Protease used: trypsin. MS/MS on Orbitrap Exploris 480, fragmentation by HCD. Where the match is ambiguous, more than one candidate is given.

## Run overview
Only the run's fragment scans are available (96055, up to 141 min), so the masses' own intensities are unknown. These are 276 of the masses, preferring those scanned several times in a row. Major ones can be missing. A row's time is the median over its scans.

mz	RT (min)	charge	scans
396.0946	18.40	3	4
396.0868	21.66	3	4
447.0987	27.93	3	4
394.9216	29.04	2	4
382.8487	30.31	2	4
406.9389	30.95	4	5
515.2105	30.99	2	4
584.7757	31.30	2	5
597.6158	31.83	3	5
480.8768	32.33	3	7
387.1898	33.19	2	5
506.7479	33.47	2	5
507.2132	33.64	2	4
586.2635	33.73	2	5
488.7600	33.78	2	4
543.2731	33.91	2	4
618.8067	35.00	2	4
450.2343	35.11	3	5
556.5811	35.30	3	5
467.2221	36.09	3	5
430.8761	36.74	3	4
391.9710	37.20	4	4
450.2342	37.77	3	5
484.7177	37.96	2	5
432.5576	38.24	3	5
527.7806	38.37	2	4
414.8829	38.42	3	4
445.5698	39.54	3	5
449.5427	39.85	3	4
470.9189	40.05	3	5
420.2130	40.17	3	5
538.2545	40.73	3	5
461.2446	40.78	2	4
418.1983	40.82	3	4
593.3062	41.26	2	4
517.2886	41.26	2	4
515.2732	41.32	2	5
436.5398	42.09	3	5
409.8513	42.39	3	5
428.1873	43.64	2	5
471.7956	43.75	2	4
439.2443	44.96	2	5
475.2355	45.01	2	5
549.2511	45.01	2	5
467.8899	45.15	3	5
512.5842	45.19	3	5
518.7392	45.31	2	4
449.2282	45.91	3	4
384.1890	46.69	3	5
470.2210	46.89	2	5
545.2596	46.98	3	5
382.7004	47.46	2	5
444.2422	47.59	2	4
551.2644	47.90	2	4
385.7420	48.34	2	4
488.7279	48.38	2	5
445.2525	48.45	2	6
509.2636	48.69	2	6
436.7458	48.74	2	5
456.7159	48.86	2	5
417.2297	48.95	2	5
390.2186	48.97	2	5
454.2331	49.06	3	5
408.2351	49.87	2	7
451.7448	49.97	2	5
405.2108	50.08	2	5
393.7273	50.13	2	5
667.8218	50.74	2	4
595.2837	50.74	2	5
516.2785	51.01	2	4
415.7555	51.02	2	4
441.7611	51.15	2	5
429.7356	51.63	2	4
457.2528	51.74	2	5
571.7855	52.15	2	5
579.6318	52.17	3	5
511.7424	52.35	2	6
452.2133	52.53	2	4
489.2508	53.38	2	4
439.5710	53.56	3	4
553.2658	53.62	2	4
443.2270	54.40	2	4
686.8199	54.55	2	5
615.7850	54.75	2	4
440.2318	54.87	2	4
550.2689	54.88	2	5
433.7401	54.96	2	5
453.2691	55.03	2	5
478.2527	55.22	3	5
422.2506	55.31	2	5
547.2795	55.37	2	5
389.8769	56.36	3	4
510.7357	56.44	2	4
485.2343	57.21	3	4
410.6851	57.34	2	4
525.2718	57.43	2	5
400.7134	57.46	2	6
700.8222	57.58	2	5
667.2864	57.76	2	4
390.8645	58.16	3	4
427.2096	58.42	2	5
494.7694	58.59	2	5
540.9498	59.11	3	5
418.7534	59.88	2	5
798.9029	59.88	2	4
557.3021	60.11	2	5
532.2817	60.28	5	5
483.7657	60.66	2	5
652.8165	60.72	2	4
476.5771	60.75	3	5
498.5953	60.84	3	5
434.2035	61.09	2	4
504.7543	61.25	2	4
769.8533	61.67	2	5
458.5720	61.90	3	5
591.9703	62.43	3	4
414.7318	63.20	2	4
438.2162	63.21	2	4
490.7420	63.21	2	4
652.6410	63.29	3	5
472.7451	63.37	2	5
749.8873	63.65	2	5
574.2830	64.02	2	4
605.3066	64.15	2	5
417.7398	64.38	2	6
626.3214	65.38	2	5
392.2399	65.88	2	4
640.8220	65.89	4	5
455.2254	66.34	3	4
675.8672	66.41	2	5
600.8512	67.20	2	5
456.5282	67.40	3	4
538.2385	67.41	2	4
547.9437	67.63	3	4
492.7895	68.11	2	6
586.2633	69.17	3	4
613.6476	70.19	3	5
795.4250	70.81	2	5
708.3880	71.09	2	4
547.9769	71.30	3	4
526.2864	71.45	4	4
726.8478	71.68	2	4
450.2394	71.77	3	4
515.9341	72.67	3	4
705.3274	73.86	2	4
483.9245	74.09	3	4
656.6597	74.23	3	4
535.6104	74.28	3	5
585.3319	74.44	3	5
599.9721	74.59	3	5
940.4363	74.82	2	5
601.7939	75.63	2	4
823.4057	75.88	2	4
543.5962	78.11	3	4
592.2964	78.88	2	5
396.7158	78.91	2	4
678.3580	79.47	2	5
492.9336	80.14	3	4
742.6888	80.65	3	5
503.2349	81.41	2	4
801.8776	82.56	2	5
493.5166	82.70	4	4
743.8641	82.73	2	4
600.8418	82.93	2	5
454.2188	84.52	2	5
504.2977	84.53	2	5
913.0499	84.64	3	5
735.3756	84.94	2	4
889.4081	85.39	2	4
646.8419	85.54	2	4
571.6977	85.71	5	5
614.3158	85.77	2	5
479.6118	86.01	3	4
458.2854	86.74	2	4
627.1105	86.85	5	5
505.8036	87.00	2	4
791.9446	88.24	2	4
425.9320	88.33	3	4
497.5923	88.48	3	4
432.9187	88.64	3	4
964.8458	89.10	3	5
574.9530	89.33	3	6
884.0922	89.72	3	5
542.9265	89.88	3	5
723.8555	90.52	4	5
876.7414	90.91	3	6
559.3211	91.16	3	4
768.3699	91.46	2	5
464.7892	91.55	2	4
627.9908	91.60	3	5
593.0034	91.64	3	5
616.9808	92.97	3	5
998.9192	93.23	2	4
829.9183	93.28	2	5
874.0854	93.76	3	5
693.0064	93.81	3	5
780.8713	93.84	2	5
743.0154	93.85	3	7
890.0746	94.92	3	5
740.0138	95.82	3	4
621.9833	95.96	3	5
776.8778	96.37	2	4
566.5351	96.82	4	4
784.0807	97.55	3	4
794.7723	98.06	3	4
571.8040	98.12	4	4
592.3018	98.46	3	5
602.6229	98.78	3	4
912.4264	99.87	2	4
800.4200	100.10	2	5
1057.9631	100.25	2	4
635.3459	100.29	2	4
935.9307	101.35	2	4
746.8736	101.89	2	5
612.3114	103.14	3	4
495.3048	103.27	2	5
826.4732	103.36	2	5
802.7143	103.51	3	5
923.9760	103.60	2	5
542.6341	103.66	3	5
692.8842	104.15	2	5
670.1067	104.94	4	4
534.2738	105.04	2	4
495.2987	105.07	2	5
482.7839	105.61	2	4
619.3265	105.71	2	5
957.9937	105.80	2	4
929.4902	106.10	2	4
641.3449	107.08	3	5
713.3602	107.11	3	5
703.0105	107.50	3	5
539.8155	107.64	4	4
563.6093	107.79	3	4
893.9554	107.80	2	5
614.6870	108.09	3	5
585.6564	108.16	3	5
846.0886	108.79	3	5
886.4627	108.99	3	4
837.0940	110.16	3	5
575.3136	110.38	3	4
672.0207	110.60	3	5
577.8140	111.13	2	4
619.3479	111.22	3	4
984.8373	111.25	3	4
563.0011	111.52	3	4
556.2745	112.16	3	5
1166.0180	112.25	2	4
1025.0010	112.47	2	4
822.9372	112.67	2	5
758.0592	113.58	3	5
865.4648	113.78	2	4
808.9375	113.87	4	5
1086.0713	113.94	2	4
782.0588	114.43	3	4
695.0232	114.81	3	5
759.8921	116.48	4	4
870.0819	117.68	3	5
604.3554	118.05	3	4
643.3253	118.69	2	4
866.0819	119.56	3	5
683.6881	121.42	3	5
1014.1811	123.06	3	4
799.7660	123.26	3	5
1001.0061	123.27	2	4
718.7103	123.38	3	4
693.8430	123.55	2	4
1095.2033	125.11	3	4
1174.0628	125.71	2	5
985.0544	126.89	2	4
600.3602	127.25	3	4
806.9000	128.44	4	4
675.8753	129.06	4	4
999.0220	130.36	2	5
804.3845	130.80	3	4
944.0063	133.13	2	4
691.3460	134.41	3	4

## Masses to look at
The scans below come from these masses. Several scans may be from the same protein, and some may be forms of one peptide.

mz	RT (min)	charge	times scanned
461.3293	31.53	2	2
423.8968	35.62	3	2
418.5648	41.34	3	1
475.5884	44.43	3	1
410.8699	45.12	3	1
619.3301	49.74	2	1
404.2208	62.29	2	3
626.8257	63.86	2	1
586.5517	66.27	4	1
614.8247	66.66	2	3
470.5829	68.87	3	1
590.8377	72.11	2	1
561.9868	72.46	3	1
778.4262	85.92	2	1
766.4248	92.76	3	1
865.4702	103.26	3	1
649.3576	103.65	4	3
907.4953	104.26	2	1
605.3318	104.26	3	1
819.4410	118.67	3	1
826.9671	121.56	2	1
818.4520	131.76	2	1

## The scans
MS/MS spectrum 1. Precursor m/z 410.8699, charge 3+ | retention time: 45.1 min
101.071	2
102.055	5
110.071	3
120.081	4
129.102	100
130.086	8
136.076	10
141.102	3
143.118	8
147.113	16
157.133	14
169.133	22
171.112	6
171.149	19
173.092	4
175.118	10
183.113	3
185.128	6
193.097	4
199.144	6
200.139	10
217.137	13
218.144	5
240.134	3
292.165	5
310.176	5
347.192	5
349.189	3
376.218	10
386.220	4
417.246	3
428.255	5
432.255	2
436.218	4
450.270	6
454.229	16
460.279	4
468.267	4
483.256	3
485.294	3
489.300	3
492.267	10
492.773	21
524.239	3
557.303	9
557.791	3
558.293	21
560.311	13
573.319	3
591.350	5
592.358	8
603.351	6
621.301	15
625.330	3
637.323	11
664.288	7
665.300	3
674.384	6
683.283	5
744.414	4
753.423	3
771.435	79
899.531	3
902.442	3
Rank 1: AEKDYGLGSYK, probability 90%
From: Substrate binding glycine betaine/L-proline ABC transporter (otaC, Q1M855, Rhizobium johnstonii)
Annotation:
y1 +K	147.113
y2 +Y	310.176
y4 +GS	454.229
b6	664.288
y1-H2O	129.102
y1-NH3	130.086
y2-H2O	292.165
y4-H2O	436.218
a2	173.092
immonium E	102.055
immonium Y	136.076
Probably mixed in: IGYKPAGGISAAK [z=3] - b2 171.112, y4 376.218, y5 489.300, y8 674.384, y9 771.435, y10 899.531

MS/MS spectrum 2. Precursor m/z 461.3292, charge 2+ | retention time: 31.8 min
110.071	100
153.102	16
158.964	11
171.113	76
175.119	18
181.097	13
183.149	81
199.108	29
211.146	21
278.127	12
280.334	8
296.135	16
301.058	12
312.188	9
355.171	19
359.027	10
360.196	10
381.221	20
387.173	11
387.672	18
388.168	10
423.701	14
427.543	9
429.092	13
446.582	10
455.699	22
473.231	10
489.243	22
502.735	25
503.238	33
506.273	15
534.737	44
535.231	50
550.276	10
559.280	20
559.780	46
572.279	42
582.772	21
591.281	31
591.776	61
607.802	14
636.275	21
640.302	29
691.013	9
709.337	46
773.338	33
Rank 1: unidentified

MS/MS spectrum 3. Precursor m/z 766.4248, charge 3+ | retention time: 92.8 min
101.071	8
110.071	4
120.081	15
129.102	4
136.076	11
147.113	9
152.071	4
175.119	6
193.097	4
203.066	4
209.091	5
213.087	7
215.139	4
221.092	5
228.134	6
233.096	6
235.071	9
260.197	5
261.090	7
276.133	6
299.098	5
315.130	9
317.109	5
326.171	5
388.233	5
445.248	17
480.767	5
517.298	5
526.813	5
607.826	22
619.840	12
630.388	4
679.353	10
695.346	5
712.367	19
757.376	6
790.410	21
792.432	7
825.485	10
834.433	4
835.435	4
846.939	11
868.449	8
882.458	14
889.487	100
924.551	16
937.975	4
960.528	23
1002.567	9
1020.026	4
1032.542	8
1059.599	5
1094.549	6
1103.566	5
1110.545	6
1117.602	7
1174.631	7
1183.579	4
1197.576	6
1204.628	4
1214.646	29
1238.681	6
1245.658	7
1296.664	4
Rank 1: LNQKVELVQADVAPLYQGVGR, probability 99%
From: Substrate binding glycine betaine/L-proline ABC transporter (otaC, Q1M855, Rhizobium johnstonii)
Annotation:
y1 +R	175.119
y4 +GVG	388.233
y6 +YQ	679.353
y7 +L	792.432
y8 +P	889.487
y8^2	445.248
y9 +A	960.528
y9^2	480.767
y10 +V	1059.599
y11 +D	1174.631
y12 +A	1245.658
b2 +LN	228.134
b7	825.485
b8 +V	924.551
b9^2 +Q	526.813
b11 +AD	1238.681
b11^2	619.840
internal-QAD	315.130
immonium Q	101.071
immonium Y	136.076

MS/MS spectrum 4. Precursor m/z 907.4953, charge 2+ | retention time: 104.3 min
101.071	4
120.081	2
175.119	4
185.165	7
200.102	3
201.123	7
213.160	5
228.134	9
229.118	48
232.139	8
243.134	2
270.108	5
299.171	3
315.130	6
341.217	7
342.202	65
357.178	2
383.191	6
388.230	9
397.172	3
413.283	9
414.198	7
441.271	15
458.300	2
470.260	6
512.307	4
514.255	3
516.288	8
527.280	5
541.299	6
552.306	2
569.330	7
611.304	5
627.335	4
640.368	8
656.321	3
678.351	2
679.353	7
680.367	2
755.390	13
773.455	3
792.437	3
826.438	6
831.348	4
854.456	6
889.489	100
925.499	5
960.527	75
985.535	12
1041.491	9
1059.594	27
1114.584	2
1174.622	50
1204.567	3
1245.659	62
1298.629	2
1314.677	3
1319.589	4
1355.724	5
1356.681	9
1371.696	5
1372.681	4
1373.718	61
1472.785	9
Against scan 3, this peptide measures about 483.28 Da lighter. Shared peaks include that scan's y4, y6, y7, y8, y9, y10, y11 and y12. Shifted by that mass: that scan's b7 to 342.202 (b3 here), b8 to 441.271 (b4 here), b11 to 755.390 (b7 here).
Rank 1: VELVQADVAPLYQGVGR, probability 99%
From: Substrate binding glycine betaine/L-proline ABC transporter (otaC, Q1M855, Rhizobium johnstonii)
Annotation:
y1 +R	175.119
y2 +G	232.139
y4 +GV	388.230
y5 +Q	516.288
y6 +Y	679.353
y7 +L	792.437
y8 +P	889.489
y9 +A	960.527
y10 +V	1059.594
y11 +D	1174.622
y12 +A	1245.659
y13 +Q	1373.718
y14 +V	1472.785
b2 +VE	229.118
b3 +L	342.202
b4 +V	441.271
b5 +Q	569.330
b6 +A	640.368
b7 +D	755.390
b8 +V	854.456
b9 +A	925.499
y13-NH3	1356.681
y13-H2O^2	678.351
b5-NH3	552.306
a2	201.123
internal-LV-CO	185.165
internal-QA	200.102
internal-LV	213.160
internal-VQ	228.134
internal-EL	243.134
internal-VQA	299.171
internal-QAD	315.130
internal-LVQ	341.217
internal-ADVA	357.178
internal-DVAP	383.191
internal-VQAD	414.198
internal-ELVQ	470.260
immonium Q	101.071

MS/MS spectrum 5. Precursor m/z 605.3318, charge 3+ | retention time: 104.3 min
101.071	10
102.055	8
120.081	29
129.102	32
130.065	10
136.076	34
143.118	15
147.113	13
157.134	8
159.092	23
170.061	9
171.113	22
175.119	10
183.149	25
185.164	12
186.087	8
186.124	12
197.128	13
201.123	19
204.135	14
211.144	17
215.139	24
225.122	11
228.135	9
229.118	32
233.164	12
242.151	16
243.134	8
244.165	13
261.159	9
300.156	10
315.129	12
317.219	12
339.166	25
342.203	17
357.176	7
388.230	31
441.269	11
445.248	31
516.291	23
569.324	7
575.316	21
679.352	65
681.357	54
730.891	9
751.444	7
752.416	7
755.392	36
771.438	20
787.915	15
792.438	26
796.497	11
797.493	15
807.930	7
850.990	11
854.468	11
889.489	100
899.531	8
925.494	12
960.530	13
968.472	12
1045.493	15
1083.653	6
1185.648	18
Same neutral mass as scan 4, at another charge and at about the same time. The peaks in common include that scan's b9, y1, y4, y5, y6, y7, y8 and y9.
Rank 1: VELVQADVAPLYQGVGR, probability 99%
From: Substrate binding glycine betaine/L-proline ABC transporter (otaC, Q1M855, Rhizobium johnstonii)
Annotation:
y1 +R	175.119
y4 +GVG	388.230
y5 +Q	516.291
y6 +Y	679.352
y7 +L	792.438
y8 +P	889.489
y8^2	445.248
y9 +A	960.530
b2 +VE	229.118
b3 +L	342.203
b4 +V	441.269
b5 +Q	569.324
b7 +AD	755.392
b8 +V	854.468
b9 +A	925.494
a2	201.123
internal-PL-CO	183.149
internal-QG	186.087
internal-PL	211.144
internal-EL-CO	215.139
internal-EL-H2O	225.122
internal-VQ	228.135
internal-EL	243.134
internal-QAD	315.129
internal-ADVA	357.176
immonium Q	101.071
immonium E	102.055
immonium Y	136.076
Probably mixed in: LGAASAFLALKPSEVALR [z=3] - b2 171.113, b3 242.151, y7 771.438, y8 899.531, y10 1083.653

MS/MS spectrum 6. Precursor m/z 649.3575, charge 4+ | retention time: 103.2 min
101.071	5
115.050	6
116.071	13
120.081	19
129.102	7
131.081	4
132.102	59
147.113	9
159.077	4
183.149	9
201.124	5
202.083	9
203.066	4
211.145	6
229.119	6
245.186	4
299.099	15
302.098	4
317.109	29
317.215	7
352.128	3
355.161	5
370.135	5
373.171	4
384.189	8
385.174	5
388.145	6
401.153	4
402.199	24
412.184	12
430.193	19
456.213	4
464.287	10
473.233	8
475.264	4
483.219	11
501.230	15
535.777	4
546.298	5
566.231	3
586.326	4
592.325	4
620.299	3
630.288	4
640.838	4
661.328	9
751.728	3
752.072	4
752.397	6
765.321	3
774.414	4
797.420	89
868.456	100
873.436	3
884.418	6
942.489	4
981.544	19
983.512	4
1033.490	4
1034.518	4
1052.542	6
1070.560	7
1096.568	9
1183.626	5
Rank 1: EGDVSKPTKQPGTVDKPFLLDPLL, probability 90%
From: Conserved hypothetical exported protein (RL4324, Q1MB72, Rhizobium johnstonii)
Annotation:
y1 +L	132.102
y2 +L	245.186
b3 +EGD	302.098
b9	942.489
b10^2 +Q	535.777
b21^3	751.728
y18-NH3^2	981.544
b10-H2O	1052.542
a2	159.077
immonium Q	101.071
immonium F	120.081
Probably mixed in: GGSDLAFGEFGLK [z=2] - b2 115.050, y1 147.113, b3 202.083, b4 317.109, y3 317.215, b5 430.193, y4 464.287, b6 501.230, y7 797.420, y8 868.456, y10 1096.568

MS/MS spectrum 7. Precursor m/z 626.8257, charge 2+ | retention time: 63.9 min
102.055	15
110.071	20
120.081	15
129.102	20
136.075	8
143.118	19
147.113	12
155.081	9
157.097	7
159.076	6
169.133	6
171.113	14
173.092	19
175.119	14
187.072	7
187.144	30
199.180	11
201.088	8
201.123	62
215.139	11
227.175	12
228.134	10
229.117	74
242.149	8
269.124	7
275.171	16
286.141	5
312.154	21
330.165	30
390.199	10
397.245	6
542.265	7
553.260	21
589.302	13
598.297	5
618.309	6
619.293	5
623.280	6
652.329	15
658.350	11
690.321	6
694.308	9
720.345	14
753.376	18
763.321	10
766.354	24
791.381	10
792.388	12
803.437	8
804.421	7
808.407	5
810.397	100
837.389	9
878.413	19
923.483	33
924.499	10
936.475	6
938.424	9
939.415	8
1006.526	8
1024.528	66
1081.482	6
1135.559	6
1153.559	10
Rank 1: VETLGTVYDGAK, probability 99%
From: Substrate binding glycine betaine/L-proline ABC transporter (otaC, Q1M855, Rhizobium johnstonii)
Annotation:
y1 +K	147.113
y3 +GA	275.171
y4 +D	390.199
y5 +Y	553.260
y6 +V	652.329
y7 +T	753.376
y8 +G	810.397
y9 +L	923.483
y10 +T	1024.528
b2 +VE	229.117
b3 +T	330.165
y1-H2O	129.102
y8-H2O	792.388
y10-H2O	1006.526
y11-H2O	1135.559
b3-H2O	312.154
a2	201.123
prec-NH3^2	618.309
internal-LG-CO	143.118
internal-GT	159.076
internal-LG	171.113
internal-TL-CO	187.144
internal-TL	215.139
immonium E	102.055
immonium Y	136.075
Probably mixed in: GVAFSAMGTAGQR [z=2] - b2 157.097, y1 175.119, b3 228.134, y6 589.302, y7 720.345, y8 791.381, y9 878.413

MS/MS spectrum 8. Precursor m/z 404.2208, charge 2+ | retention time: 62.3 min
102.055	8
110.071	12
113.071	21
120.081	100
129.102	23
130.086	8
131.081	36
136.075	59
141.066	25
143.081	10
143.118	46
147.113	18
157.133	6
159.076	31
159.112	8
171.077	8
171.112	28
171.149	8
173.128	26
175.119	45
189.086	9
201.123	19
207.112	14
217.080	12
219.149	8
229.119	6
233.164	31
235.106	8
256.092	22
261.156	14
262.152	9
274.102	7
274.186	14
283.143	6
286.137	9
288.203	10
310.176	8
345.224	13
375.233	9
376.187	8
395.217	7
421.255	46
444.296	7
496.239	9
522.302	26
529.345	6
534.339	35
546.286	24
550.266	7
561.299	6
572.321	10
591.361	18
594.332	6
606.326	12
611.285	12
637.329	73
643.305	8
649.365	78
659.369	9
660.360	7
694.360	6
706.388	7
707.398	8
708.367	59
Rank 1: VADFLSR, probability 90%
From: Substrate binding glycine betaine/L-proline ABC transporter (otaC, Q1M855, Rhizobium johnstonii)
Annotation:
y1 +R	175.119
y2 +S	262.152
y3 +L	375.233
y4 +F	522.302
y5 +D	637.329
y6 +A	708.367
b2 +VA	171.112
b3 +D	286.137
b5 +FL	546.286
a2	143.118
prec-H2O^2	395.217
internal-DFL	376.187
immonium F	120.081
Probably mixed in: GTDLFVR [z=2] - b2 159.076, b3 274.102, y2 274.186, y3 421.255, y4 534.339, y5 649.365

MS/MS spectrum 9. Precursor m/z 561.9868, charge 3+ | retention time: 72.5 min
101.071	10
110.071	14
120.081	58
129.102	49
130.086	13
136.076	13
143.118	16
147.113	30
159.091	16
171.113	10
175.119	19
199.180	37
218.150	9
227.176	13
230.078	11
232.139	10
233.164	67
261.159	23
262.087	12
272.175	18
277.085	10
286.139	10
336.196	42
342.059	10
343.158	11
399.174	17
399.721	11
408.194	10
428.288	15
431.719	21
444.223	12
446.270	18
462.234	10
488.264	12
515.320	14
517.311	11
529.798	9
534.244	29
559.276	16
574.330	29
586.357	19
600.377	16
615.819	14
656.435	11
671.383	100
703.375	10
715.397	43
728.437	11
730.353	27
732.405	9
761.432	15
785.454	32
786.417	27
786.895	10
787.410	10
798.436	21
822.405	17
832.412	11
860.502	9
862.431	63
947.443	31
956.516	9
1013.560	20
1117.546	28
Rank 1: KLSGTIQGIDPGAGLTR, probability 99%
From: Substrate binding glycine betaine/L-proline ABC transporter (otaC, Q1M855, Rhizobium johnstonii)
Annotation:
y1 +R	175.119
y4 +GLT	446.270
y5 +A	517.311
y6 +G	574.330
y7 +P	671.383
y7^2	336.196
y8 +D	786.417
y10 +GI	956.516
b6	600.377
b7 +Q	728.437
b8 +G	785.454
b10 +ID	1013.560
internal-GID	286.139
immonium Q	101.071
Probably mixed in: FLM[Oxidation]EASPLAK [z=2] - y1 147.113, y2 218.150, b2 261.159, b3 408.194, y4 428.288, y5 515.320, y6 586.357, y7 715.397, y8 862.431

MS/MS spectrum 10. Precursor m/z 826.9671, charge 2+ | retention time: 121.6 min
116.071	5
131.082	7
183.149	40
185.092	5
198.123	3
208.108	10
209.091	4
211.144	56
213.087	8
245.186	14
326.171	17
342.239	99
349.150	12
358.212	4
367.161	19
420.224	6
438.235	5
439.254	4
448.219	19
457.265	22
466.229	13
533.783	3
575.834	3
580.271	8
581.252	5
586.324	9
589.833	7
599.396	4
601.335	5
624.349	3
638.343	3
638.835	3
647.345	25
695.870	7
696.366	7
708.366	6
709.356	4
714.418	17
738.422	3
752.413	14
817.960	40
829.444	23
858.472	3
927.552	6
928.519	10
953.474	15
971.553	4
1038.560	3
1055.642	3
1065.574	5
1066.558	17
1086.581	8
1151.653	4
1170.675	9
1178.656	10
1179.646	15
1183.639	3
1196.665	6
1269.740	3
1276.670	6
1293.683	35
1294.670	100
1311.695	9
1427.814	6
Rank 1: QPGTVDKPFLLDPLL, probability 99%
From: Conserved hypothetical exported protein (RL4324, Q1MB72, Rhizobium johnstonii)
Annotation:
y2 +LL	245.186
y3 +P	342.239
y4 +D	457.265
y8	927.552
y9 +K	1055.642
y10 +D	1170.675
y11 +V	1269.740
y13 +GT	1427.814
b11	1196.665
b12 +D	1311.695
y4-H2O	439.254
b2-H2O	208.108
b2-NH3	209.091
b4-NH3	367.161
b5-NH3	466.229
b6-H2O	580.271
b6-NH3	581.252
b7-H2O	708.366
b7-NH3	709.356
b9-NH3	953.474
b10-H2O	1065.574
b10-NH3	1066.558
b10-NH3^2	533.783
b11-H2O	1178.656
b11-NH3	1179.646
b11-H2O^2	589.833
b12-H2O	1293.683
b12-NH3	1294.670
b12-H2O^2	647.345
b13-H2O^2	695.870
b13-NH3^2	696.366
b14-H2O^2	752.413
a2	198.123
prec-H2O^2	817.960
internal-PL-CO	183.149
internal-DP-CO	185.092
internal-PL	211.144
internal-DP	213.087
internal-LDP	326.171
internal-PFL	358.212
internal-PFLLD	586.324

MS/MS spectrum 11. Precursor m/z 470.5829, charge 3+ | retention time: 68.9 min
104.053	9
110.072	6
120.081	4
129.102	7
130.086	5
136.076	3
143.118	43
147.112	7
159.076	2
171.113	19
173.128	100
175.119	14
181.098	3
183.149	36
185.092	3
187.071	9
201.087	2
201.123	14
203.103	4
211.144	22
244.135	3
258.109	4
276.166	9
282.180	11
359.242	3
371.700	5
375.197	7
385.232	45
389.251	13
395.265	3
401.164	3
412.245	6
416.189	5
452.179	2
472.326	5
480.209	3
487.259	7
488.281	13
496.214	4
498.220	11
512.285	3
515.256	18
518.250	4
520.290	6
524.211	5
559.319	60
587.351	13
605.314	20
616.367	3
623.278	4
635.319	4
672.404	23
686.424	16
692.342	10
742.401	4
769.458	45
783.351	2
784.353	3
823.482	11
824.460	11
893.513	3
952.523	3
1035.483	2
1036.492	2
Rank 1: SLGEAEHVDILAR, probability 99%
From: Substrate binding glycine betaine/L-proline ABC transporter (otaC, Q1M855, Rhizobium johnstonii)
Annotation:
y1 +R	175.119
y3 +LA	359.242
y4 +I	472.326
y5 +D	587.351
y6 +V	686.424
y7 +H	823.482
y7^2	412.245
y8 +E	952.523
y9^2 +A	512.285
y11^2 +GE	605.314
b2 +SL	201.123
a2	173.128
internal-GEA	258.109
immonium H	110.072
Probably mixed in: AVPLALAER [z=2] - b2 171.113, y3 375.197, y4 488.281, y5 559.319, y6 672.404, y7 769.458

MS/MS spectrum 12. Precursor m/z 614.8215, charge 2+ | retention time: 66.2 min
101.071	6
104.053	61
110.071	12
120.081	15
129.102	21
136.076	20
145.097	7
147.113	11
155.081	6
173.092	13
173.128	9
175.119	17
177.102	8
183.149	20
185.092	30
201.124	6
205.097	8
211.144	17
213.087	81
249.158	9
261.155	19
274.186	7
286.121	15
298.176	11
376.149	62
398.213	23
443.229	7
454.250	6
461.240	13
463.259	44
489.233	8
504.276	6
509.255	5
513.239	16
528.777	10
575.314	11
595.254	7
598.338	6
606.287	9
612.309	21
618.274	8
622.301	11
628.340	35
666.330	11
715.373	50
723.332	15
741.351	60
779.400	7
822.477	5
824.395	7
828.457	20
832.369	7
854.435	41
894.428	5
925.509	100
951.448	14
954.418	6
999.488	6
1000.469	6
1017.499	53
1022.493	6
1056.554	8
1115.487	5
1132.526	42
Rank 1: ATMPLSPQEVR, probability 99%
From: Conserved hypothetical exported protein (RL3762, Q1MCS8, Rhizobium johnstonii)
Annotation:
y1 +R	175.119
y2 +V	274.186
y5 +PQE	628.340
y6 +S	715.373
y7 +L	828.457
y8 +P	925.509
y8^2	463.259
y9 +M	1056.554
y9^2	528.777
b2 +AT	173.092
y8-H2O^2	454.250
b2-H2O	155.081
b3-H2O	286.121
a2	145.097
internal-PLS	298.176
internal-TMPL	443.229
immonium Q	101.071
immonium M	104.053

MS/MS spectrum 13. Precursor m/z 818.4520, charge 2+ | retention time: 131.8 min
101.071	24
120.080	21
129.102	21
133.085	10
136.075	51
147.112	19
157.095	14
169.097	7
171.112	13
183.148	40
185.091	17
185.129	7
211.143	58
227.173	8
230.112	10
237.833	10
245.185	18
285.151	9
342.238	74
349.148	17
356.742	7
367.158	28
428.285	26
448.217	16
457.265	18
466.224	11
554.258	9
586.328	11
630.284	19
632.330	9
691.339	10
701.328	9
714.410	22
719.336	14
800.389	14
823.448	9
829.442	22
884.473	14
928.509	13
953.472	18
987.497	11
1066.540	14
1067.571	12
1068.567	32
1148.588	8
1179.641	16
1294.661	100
Compared with scan 10, the neutral mass is about 17.03 Da lighter. Recurring here: that scan's y2, y3 and y4. Shifted by that mass: scan 10's b11 to 1179.641, b12 to 1294.661.
Rank 1: [Gln->pyro-Glu]-QPGTVDKPFLLDPLL, probability 99%
From: Conserved hypothetical exported protein (RL4324, Q1MB72, Rhizobium johnstonii)
Annotation:
y2 +LL	245.185
y3 +P	342.238
y4 +D	457.265
y13^2	714.410
b4	367.158
b5 +V	466.224
b9	953.472
b10 +L	1066.540
b11 +L	1179.641
b12 +D	1294.661
y2-H2O	227.173
b4-H2O	349.148
b5-H2O	448.217
b7-H2O	691.339
internal-PL-CO	183.148
internal-PL	211.143
immonium Q	101.071
immonium F	120.080

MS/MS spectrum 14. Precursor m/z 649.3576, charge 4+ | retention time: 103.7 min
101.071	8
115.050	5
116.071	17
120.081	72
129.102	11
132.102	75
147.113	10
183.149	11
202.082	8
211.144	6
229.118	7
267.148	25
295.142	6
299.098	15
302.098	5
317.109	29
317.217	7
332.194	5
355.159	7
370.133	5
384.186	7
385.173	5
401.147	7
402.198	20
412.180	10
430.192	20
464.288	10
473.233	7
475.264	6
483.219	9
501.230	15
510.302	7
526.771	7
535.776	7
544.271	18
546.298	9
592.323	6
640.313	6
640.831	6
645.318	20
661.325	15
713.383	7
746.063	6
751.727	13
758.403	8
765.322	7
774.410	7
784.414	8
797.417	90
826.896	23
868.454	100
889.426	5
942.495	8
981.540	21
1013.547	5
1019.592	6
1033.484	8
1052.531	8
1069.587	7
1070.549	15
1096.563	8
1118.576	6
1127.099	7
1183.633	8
The same precursor as scan 6 and at about the same time. Recurring here: scan 6's b3, b9, b10^2, b21^3 and y1.
Rank 1: EGDVSKPTKQPGTVDKPFLLDPLL, probability 90%
From: Conserved hypothetical exported protein (RL4324, Q1MB72, Rhizobium johnstonii)
Annotation:
y1 +L	132.102
b3 +EGD	302.098
b9	942.495
b10 +Q	1070.549
b10^2	535.776
b20^2	1069.587
b20^3	713.383
b21^2 +D	1127.099
b21^3	751.727
y18-NH3^2	981.540
b10-H2O	1052.531
b10-H2O^2	526.771
b21-NH3^2	1118.576
internal-QPGT	384.186
immonium Q	101.071
immonium F	120.081
Probably mixed in: GGSDLAFGEFGLK [z=2] - b2 115.050, y1 147.113, b3 202.082, b4 317.109, y3 317.217, b5 430.192, y4 464.288, b6 501.230, y7 797.417, y8 868.454, y10 1096.563

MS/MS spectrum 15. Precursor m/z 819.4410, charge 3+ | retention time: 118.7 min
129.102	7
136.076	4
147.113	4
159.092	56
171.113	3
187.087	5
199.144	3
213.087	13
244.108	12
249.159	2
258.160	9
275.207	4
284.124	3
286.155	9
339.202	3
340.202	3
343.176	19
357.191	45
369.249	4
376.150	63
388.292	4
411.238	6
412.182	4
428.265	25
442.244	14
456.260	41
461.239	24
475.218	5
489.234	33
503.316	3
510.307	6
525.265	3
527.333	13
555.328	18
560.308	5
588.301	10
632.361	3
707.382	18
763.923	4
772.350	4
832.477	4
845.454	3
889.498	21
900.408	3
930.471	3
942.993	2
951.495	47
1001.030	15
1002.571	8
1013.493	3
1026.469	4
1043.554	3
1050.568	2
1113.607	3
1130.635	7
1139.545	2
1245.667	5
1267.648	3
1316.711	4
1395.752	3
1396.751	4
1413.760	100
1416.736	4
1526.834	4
Rank 1: LGWVVPDYIPADQIGSIEDLKK, probability 99%
From: Substrate binding glycine betaine/L-proline ABC transporter (otaC, Q1M855, Rhizobium johnstonii)
Annotation:
y1 +K	147.113
y2 +K	275.207
y3 +L	388.292
y4 +D	503.316
y5 +E	632.361
y7 +SI	832.477
y8 +G	889.498
y10 +QI	1130.635
y11 +D	1245.667
y12 +A	1316.711
y13 +P	1413.760
y13^2	707.382
y14 +I	1526.834
y14^2	763.923
y15^2 +Y	845.454
y17^2 +PD	951.495
y18^2 +V	1001.030
y19^2 +V	1050.568
b2 +LG	171.113
b3 +W	357.191
b4 +V	456.260
b5 +V	555.328
b8 +PDY	930.471
b9 +I	1043.554
y1-H2O	129.102
y10-NH3	1113.607
y13-H2O	1395.752
a4	428.265
a5	527.333
internal-VV	199.144
internal-PD	213.087
internal-GW	244.108
internal-WV-CO	258.160
internal-PAD	284.124
internal-WV	286.155
internal-GWV	343.176
internal-PDY	376.150
internal-PADQ	412.182
internal-GWVV	442.244
internal-VPDY	475.218
internal-PDYI	489.234
internal-PADQI	525.265
immonium Y	136.076
immonium W	159.092
y13-H2O isotope	1396.751

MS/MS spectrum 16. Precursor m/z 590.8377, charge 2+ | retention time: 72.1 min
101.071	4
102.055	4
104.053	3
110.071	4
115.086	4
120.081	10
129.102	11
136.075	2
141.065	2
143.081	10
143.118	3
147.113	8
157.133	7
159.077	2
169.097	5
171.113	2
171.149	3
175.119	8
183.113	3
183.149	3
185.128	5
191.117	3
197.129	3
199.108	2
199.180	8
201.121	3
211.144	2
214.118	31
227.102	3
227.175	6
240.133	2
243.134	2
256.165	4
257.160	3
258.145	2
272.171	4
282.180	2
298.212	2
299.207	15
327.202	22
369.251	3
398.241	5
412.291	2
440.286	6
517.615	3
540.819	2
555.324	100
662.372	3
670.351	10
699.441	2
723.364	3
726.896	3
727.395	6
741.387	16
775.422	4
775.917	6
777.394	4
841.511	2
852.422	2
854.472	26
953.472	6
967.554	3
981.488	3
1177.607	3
Rank 1: AAAILADPPSVR, probability 99%
From: Conserved hypothetical exported protein (RL3762, Q1MCS8, Rhizobium johnstonii)
Annotation:
y1 +R	175.119
y5	555.324
y6 +D	670.351
y7 +A	741.387
y8 +L	854.472
y9 +I	967.554
b2 +AA	143.081
b3 +A	214.118
b4 +I	327.202
b5 +L	440.286
y2-NH3	257.160
a2	115.086
a4	299.207
a5	412.291
internal-AI-CO	157.133
internal-AI	185.128
internal-IL-CO	199.180
internal-IL	227.175
internal-AAI	256.165
internal-AIL	298.212
internal-AAIL	369.251

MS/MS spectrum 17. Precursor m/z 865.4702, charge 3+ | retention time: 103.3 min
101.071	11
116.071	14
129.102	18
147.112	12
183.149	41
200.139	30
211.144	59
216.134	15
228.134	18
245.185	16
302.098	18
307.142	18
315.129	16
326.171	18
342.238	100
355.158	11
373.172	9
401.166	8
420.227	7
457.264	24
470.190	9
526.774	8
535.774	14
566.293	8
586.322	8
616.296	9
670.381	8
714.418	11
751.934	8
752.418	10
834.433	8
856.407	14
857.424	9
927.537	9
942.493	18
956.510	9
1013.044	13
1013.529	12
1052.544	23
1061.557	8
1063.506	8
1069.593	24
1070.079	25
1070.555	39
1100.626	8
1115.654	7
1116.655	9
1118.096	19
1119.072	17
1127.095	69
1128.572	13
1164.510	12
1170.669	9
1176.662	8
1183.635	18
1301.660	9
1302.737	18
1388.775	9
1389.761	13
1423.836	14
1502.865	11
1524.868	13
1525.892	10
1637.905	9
Same neutral mass as scan 6, in a different charge state and at about the same time. Shared peaks include that scan's b3, b9, b10^2 and y2.
Rank 1: EGDVSKPTKQPGTVDKPFLLDPLL, probability 99%
From: Conserved hypothetical exported protein (RL4324, Q1MB72, Rhizobium johnstonii)
Annotation:
y2 +LL	245.185
y3 +P	342.238
y4 +D	457.264
y8	927.537
y10 +DK	1170.669
y13^2 +GTV	714.418
y14 +P	1524.868
b3 +EGD	302.098
b4 +V	401.166
b6 +SK	616.296
b9 +PTK	942.493
b10 +Q	1070.555
b10^2	535.774
b16^2	834.433
b18^2 +PF	956.510
b19^2 +L	1013.044
b20^2 +L	1069.593
b21^2 +D	1127.095
b5-H2O	470.190
b10-H2O	1052.544
b10-H2O^2	526.774
b21-H2O^2	1118.096
a4	373.172
internal-PL-CO	183.149
internal-PL	211.144
internal-SK	216.134
internal-LDP	326.171
internal-PFLLD	586.322
immonium Q	101.071

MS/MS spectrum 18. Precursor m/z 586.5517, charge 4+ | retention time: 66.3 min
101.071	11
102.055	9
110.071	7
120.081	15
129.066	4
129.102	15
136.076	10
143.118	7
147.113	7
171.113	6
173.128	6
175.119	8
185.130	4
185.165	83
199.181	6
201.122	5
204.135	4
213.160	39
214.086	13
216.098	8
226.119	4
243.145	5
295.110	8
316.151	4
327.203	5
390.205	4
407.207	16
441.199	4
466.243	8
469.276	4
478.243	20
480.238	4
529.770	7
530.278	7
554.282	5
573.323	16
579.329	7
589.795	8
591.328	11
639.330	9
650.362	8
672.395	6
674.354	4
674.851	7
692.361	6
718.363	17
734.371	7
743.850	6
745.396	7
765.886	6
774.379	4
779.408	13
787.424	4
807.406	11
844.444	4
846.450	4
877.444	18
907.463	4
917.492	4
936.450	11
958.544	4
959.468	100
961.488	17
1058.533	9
Rank 1: TNLHIAEQSAVNKESELATMR at M+1, probability 99%
From: Conserved hypothetical exported protein (RL3762, Q1MCS8, Rhizobium johnstonii)
Annotation:
y1 +R	175.119
y3 +TM	407.207
y4 +A	478.243
y5 +L	591.328
y7 +SE	807.406
y8 +E	936.450
y10^2 +NK	589.795
y11^2 +V	639.330
y12^2 +A	674.851
y13^2 +S	718.363
b2 +TN	216.098
b4 +LH	466.243
b5 +I	579.329
b6 +A	650.362
b7 +E	779.408
b7^2	390.205
b8 +Q	907.463
y5-H2O	573.323
immonium Q	101.071
immonium E	102.055
immonium H	110.071

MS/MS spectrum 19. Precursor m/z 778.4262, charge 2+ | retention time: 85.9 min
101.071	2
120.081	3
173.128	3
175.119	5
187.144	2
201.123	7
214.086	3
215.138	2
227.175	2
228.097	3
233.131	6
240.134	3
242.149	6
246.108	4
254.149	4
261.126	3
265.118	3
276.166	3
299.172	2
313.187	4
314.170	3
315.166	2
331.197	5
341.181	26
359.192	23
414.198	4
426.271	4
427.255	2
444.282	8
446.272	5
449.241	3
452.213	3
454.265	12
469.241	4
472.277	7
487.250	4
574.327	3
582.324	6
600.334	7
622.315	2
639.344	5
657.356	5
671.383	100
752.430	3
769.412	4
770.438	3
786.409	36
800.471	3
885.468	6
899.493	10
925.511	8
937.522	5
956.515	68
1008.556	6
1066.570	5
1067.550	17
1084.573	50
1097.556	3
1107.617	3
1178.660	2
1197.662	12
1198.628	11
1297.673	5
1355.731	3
Against scan 9, this peptide measures about 128.10 Da lighter. Recurring here: that scan's y1, y4, y6, y7, y8 and y10. Moved by the same mass: scan 9's b6 to 472.277 (b5 here), b7 to 600.334 (b6 here), b8 to 657.356 (b7 here), b10 to 885.468 (b9 here).
Rank 1: LSGTIQGIDPGAGLTR, probability 99%
From: Substrate binding glycine betaine/L-proline ABC transporter (otaC, Q1M855, Rhizobium johnstonii)
Annotation:
y1 +R	175.119
y2 +T	276.166
y4 +GL	446.272
y6 +GA	574.327
y7 +P	671.383
y8 +D	786.409
y9 +I	899.493
y10 +G	956.515
y11 +Q	1084.573
y12 +I	1197.662
y14 +GT	1355.731
b2 +LS	201.123
b4 +GT	359.192
b5 +I	472.277
b6 +Q	600.334
b7 +G	657.356
b8 +I	770.438
b9 +D	885.468
y11-H2O	1066.570
y11-NH3	1067.550
b3-H2O	240.134
b4-H2O	341.181
b5-H2O	454.265
b6-H2O	582.324
b7-H2O	639.344
b8-H2O	752.430
a2	173.128
a4	331.197
a5	444.282
prec-H2O^2	769.412
internal-TI-CO	187.144
internal-TI	215.138
internal-SGT-H2O	228.097
internal-IQ	242.149
internal-SGT	246.108
internal-IQG	299.172
internal-QGID	414.198
immonium Q	101.071
Probably mixed in: TYLAVAHAAQLLER [z=2] - b2 265.118, b4 449.241, y8 937.522, y9 1008.556, y11 1178.660

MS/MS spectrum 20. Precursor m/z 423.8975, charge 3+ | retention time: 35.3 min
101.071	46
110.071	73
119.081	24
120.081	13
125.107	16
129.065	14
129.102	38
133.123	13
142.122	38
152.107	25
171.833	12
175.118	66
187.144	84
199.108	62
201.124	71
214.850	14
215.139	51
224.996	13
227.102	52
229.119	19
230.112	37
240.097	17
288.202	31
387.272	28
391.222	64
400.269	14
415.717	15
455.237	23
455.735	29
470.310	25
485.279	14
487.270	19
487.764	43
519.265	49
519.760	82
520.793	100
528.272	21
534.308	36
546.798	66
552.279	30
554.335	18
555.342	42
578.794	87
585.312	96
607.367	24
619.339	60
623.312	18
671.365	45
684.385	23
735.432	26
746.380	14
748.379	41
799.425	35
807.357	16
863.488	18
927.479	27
Rank 1: LTQQQHM[Oxidation]VIR, probability 99%
From: Conserved hypothetical exported protein (RL3762, Q1MCS8, Rhizobium johnstonii)
Annotation:
y1 +R	175.118
y2 +I	288.202
y3 +V	387.272
y4 +M[Oxidation]	534.308
y5 +H	671.365
y6 +Q	799.425
y7 +Q	927.479
y8^2 +Q	528.272
y9^2 +T	578.794
b2 +LT	215.139
y4-CH4SO	470.310
y5-CH4SO	607.367
y7-CH4SO	863.488
y7-NH3^2	455.735
y8-NH3^2	519.760
y9-CH4SO^2	546.798
a2	187.144
immonium Q	101.071
immonium H	110.071

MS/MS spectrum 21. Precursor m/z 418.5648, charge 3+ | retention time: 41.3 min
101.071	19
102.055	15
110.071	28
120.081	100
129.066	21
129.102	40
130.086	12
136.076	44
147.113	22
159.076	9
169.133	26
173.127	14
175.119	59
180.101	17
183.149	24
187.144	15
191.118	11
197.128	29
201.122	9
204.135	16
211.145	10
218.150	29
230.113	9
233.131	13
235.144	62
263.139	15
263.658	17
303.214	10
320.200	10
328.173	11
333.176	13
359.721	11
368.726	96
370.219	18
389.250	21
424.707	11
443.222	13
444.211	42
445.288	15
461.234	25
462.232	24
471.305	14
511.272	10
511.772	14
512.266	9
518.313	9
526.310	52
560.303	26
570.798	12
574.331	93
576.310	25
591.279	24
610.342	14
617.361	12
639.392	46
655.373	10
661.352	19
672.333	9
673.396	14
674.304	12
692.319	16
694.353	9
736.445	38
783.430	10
Compared with scan 20, the neutral mass is about 16.00 Da lighter. The peaks in common include that scan's y1. Moved by the same mass, divided by the ion's charge: scan 20's y4 to 518.313, y5 to 655.373, y6 to 783.430, y9^2 to 570.798.
Rank 1: LTQQQHMVIR, probability 90%
From: Conserved hypothetical exported protein (RL3762, Q1MCS8, Rhizobium johnstonii)
Annotation:
y1 +R	175.119
y4 +MVI	518.313
y5 +H	655.373
y6 +Q	783.430
y9^2 +TQQ	570.798
b2-H2O	197.128
a2	187.144
immonium Q	101.071
immonium H	110.071
Probably mixed in: KGEEFTVQDAK [z=3] - y1 147.113, y2 218.150, y3 333.176, b4 444.211, y4 461.234, y5 560.303, b5 591.279, y6 661.352

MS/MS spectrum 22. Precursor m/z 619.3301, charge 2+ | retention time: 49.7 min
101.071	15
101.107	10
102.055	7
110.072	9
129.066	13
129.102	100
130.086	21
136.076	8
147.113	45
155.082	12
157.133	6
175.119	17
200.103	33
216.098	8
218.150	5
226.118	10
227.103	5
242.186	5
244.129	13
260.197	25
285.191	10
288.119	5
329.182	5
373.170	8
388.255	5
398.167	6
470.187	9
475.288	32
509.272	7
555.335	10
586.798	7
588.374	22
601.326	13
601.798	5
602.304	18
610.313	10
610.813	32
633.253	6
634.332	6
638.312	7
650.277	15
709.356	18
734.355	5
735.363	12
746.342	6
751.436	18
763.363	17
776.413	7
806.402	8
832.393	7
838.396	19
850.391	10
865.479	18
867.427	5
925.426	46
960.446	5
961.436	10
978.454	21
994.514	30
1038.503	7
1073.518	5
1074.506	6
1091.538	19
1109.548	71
Rank 1: KDENYISQLK, probability 90%
From: Conserved hypothetical exported protein (RL3762, Q1MCS8, Rhizobium johnstonii)
Annotation:
y1 +K	147.113
y2 +L	260.197
y3 +Q	388.255
y4 +S	475.288
y5 +I	588.374
y6 +Y	751.436
y7 +N	865.479
y8 +E	994.514
y9 +D	1109.548
b2 +KD	244.129
b3 +E	373.170
b5 +NY	650.277
b6 +I	763.363
b7 +S	850.391
b8 +Q	978.454
b9 +L	1091.538
y1-H2O	129.102
y1-NH3	130.086
y2-H2O	242.186
b2-H2O	226.118
b2-NH3	227.103
b4-NH3	470.187
b5-NH3	633.253
b6-NH3	746.342
b8-H2O	960.446
b9-H2O	1073.518
b9-NH3	1074.506
a1	101.107
a6	735.363
prec-NH3^2	610.813
internal-SQ	216.098
internal-ISQ	329.182
immonium Q	101.071
immonium E	102.055
immonium Y	136.076
Probably mixed in: AGALSEAEYQAK [z=2] - b2 129.066, b3 200.103, y2 218.150, y4 509.272, y5 638.312, y6 709.356, y7 838.396, y8 925.426

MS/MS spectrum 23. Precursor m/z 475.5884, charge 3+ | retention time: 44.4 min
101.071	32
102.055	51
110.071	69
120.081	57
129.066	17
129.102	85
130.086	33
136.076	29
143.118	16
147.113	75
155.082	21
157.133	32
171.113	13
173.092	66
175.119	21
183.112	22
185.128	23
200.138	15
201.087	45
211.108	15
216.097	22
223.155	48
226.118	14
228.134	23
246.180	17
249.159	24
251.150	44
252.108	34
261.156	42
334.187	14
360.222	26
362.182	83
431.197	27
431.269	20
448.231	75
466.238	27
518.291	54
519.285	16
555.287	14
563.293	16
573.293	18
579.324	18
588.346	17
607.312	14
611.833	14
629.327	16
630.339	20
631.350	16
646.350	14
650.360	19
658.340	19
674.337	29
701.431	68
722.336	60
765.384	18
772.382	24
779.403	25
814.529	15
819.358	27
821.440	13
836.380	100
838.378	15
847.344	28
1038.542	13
Rank 1: TNLHIAEQSAVNK, probability 99%
From: Conserved hypothetical exported protein (RL3762, Q1MCS8, Rhizobium johnstonii)
Annotation:
y1 +K	147.113
y2 +N	261.156
y3 +V	360.222
y5 +SA	518.291
y6 +Q	646.350
b2 +TN	216.097
b4 +LH	466.238
b5 +I	579.324
b6 +A	650.360
b7 +E	779.403
y1-H2O	129.102
y1-NH3	130.086
y6-NH3	629.327
b4-H2O	448.231
immonium Q	101.071
immonium E	102.055
immonium H	110.071

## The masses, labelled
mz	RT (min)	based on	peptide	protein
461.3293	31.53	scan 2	no label	-
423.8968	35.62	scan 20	LTQQQHM[Oxidation]VIR	Conserved hypothetical exported protein (Q1MCS8)
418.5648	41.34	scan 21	LTQQQHMVIR	Conserved hypothetical exported protein (Q1MCS8)
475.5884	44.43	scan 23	TNLHIAEQSAVNK	Conserved hypothetical exported protein (Q1MCS8)
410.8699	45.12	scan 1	AEKDYGLGSYK	otaC
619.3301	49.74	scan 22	KDENYISQLK	Conserved hypothetical exported protein (Q1MCS8)
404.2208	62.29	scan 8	VADFLSR	otaC
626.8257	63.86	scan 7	VETLGTVYDGAK	otaC
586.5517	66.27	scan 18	TNLHIAEQSAVNKESELATMR at M+1	Conserved hypothetical exported protein (Q1MCS8)
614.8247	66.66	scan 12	ATMPLSPQEVR	Conserved hypothetical exported protein (Q1MCS8)
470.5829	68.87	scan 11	SLGEAEHVDILAR	otaC
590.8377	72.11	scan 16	AAAILADPPSVR	Conserved hypothetical exported protein (Q1MCS8)
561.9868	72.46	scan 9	KLSGTIQGIDPGAGLTR	otaC
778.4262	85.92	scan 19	LSGTIQGIDPGAGLTR	otaC
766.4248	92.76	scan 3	LNQKVELVQADVAPLYQGVGR	otaC
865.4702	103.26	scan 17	EGDVSKPTKQPGTVDKPFLLDPLL	Conserved hypothetical exported protein (Q1MB72)
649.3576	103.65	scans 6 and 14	EGDVSKPTKQPGTVDKPFLLDPLL	Conserved hypothetical exported protein (Q1MB72)
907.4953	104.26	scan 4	VELVQADVAPLYQGVGR	otaC
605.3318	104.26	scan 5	VELVQADVAPLYQGVGR	otaC
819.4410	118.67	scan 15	LGWVVPDYIPADQIGSIEDLKK	otaC
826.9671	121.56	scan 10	QPGTVDKPFLLDPLL	Conserved hypothetical exported protein (Q1MB72)
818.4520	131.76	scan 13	[Gln->pyro-Glu]-QPGTVDKPFLLDPLL	Conserved hypothetical exported protein (Q1MB72)

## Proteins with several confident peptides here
- Scans 1, 3, 4, 5, 7, 8, 9, 11, 15 and 19: 9 peptides of Substrate binding glycine betaine/L-proline ABC transporter (otaC, Q1M855, Rhizobium johnstonii). These scans cover residues 55-75, 101-134, 140-156, 161-171, 219-231 and 241-247 of its 290 residues.
- Scans 6, 10, 13, 14 and 17: 2 peptides of Conserved hypothetical exported protein (RL4324, Q1MB72, Rhizobium johnstonii). These scans cover residues 47-70 of its 70 residues.
- Scans 12, 16, 18, 20, 21, 22 and 23: 6 peptides of Conserved hypothetical exported protein (RL3762, Q1MCS8, Rhizobium johnstonii). These scans cover residues 40-50, 122-152, 211-220 and 376-387 of its 387 residues.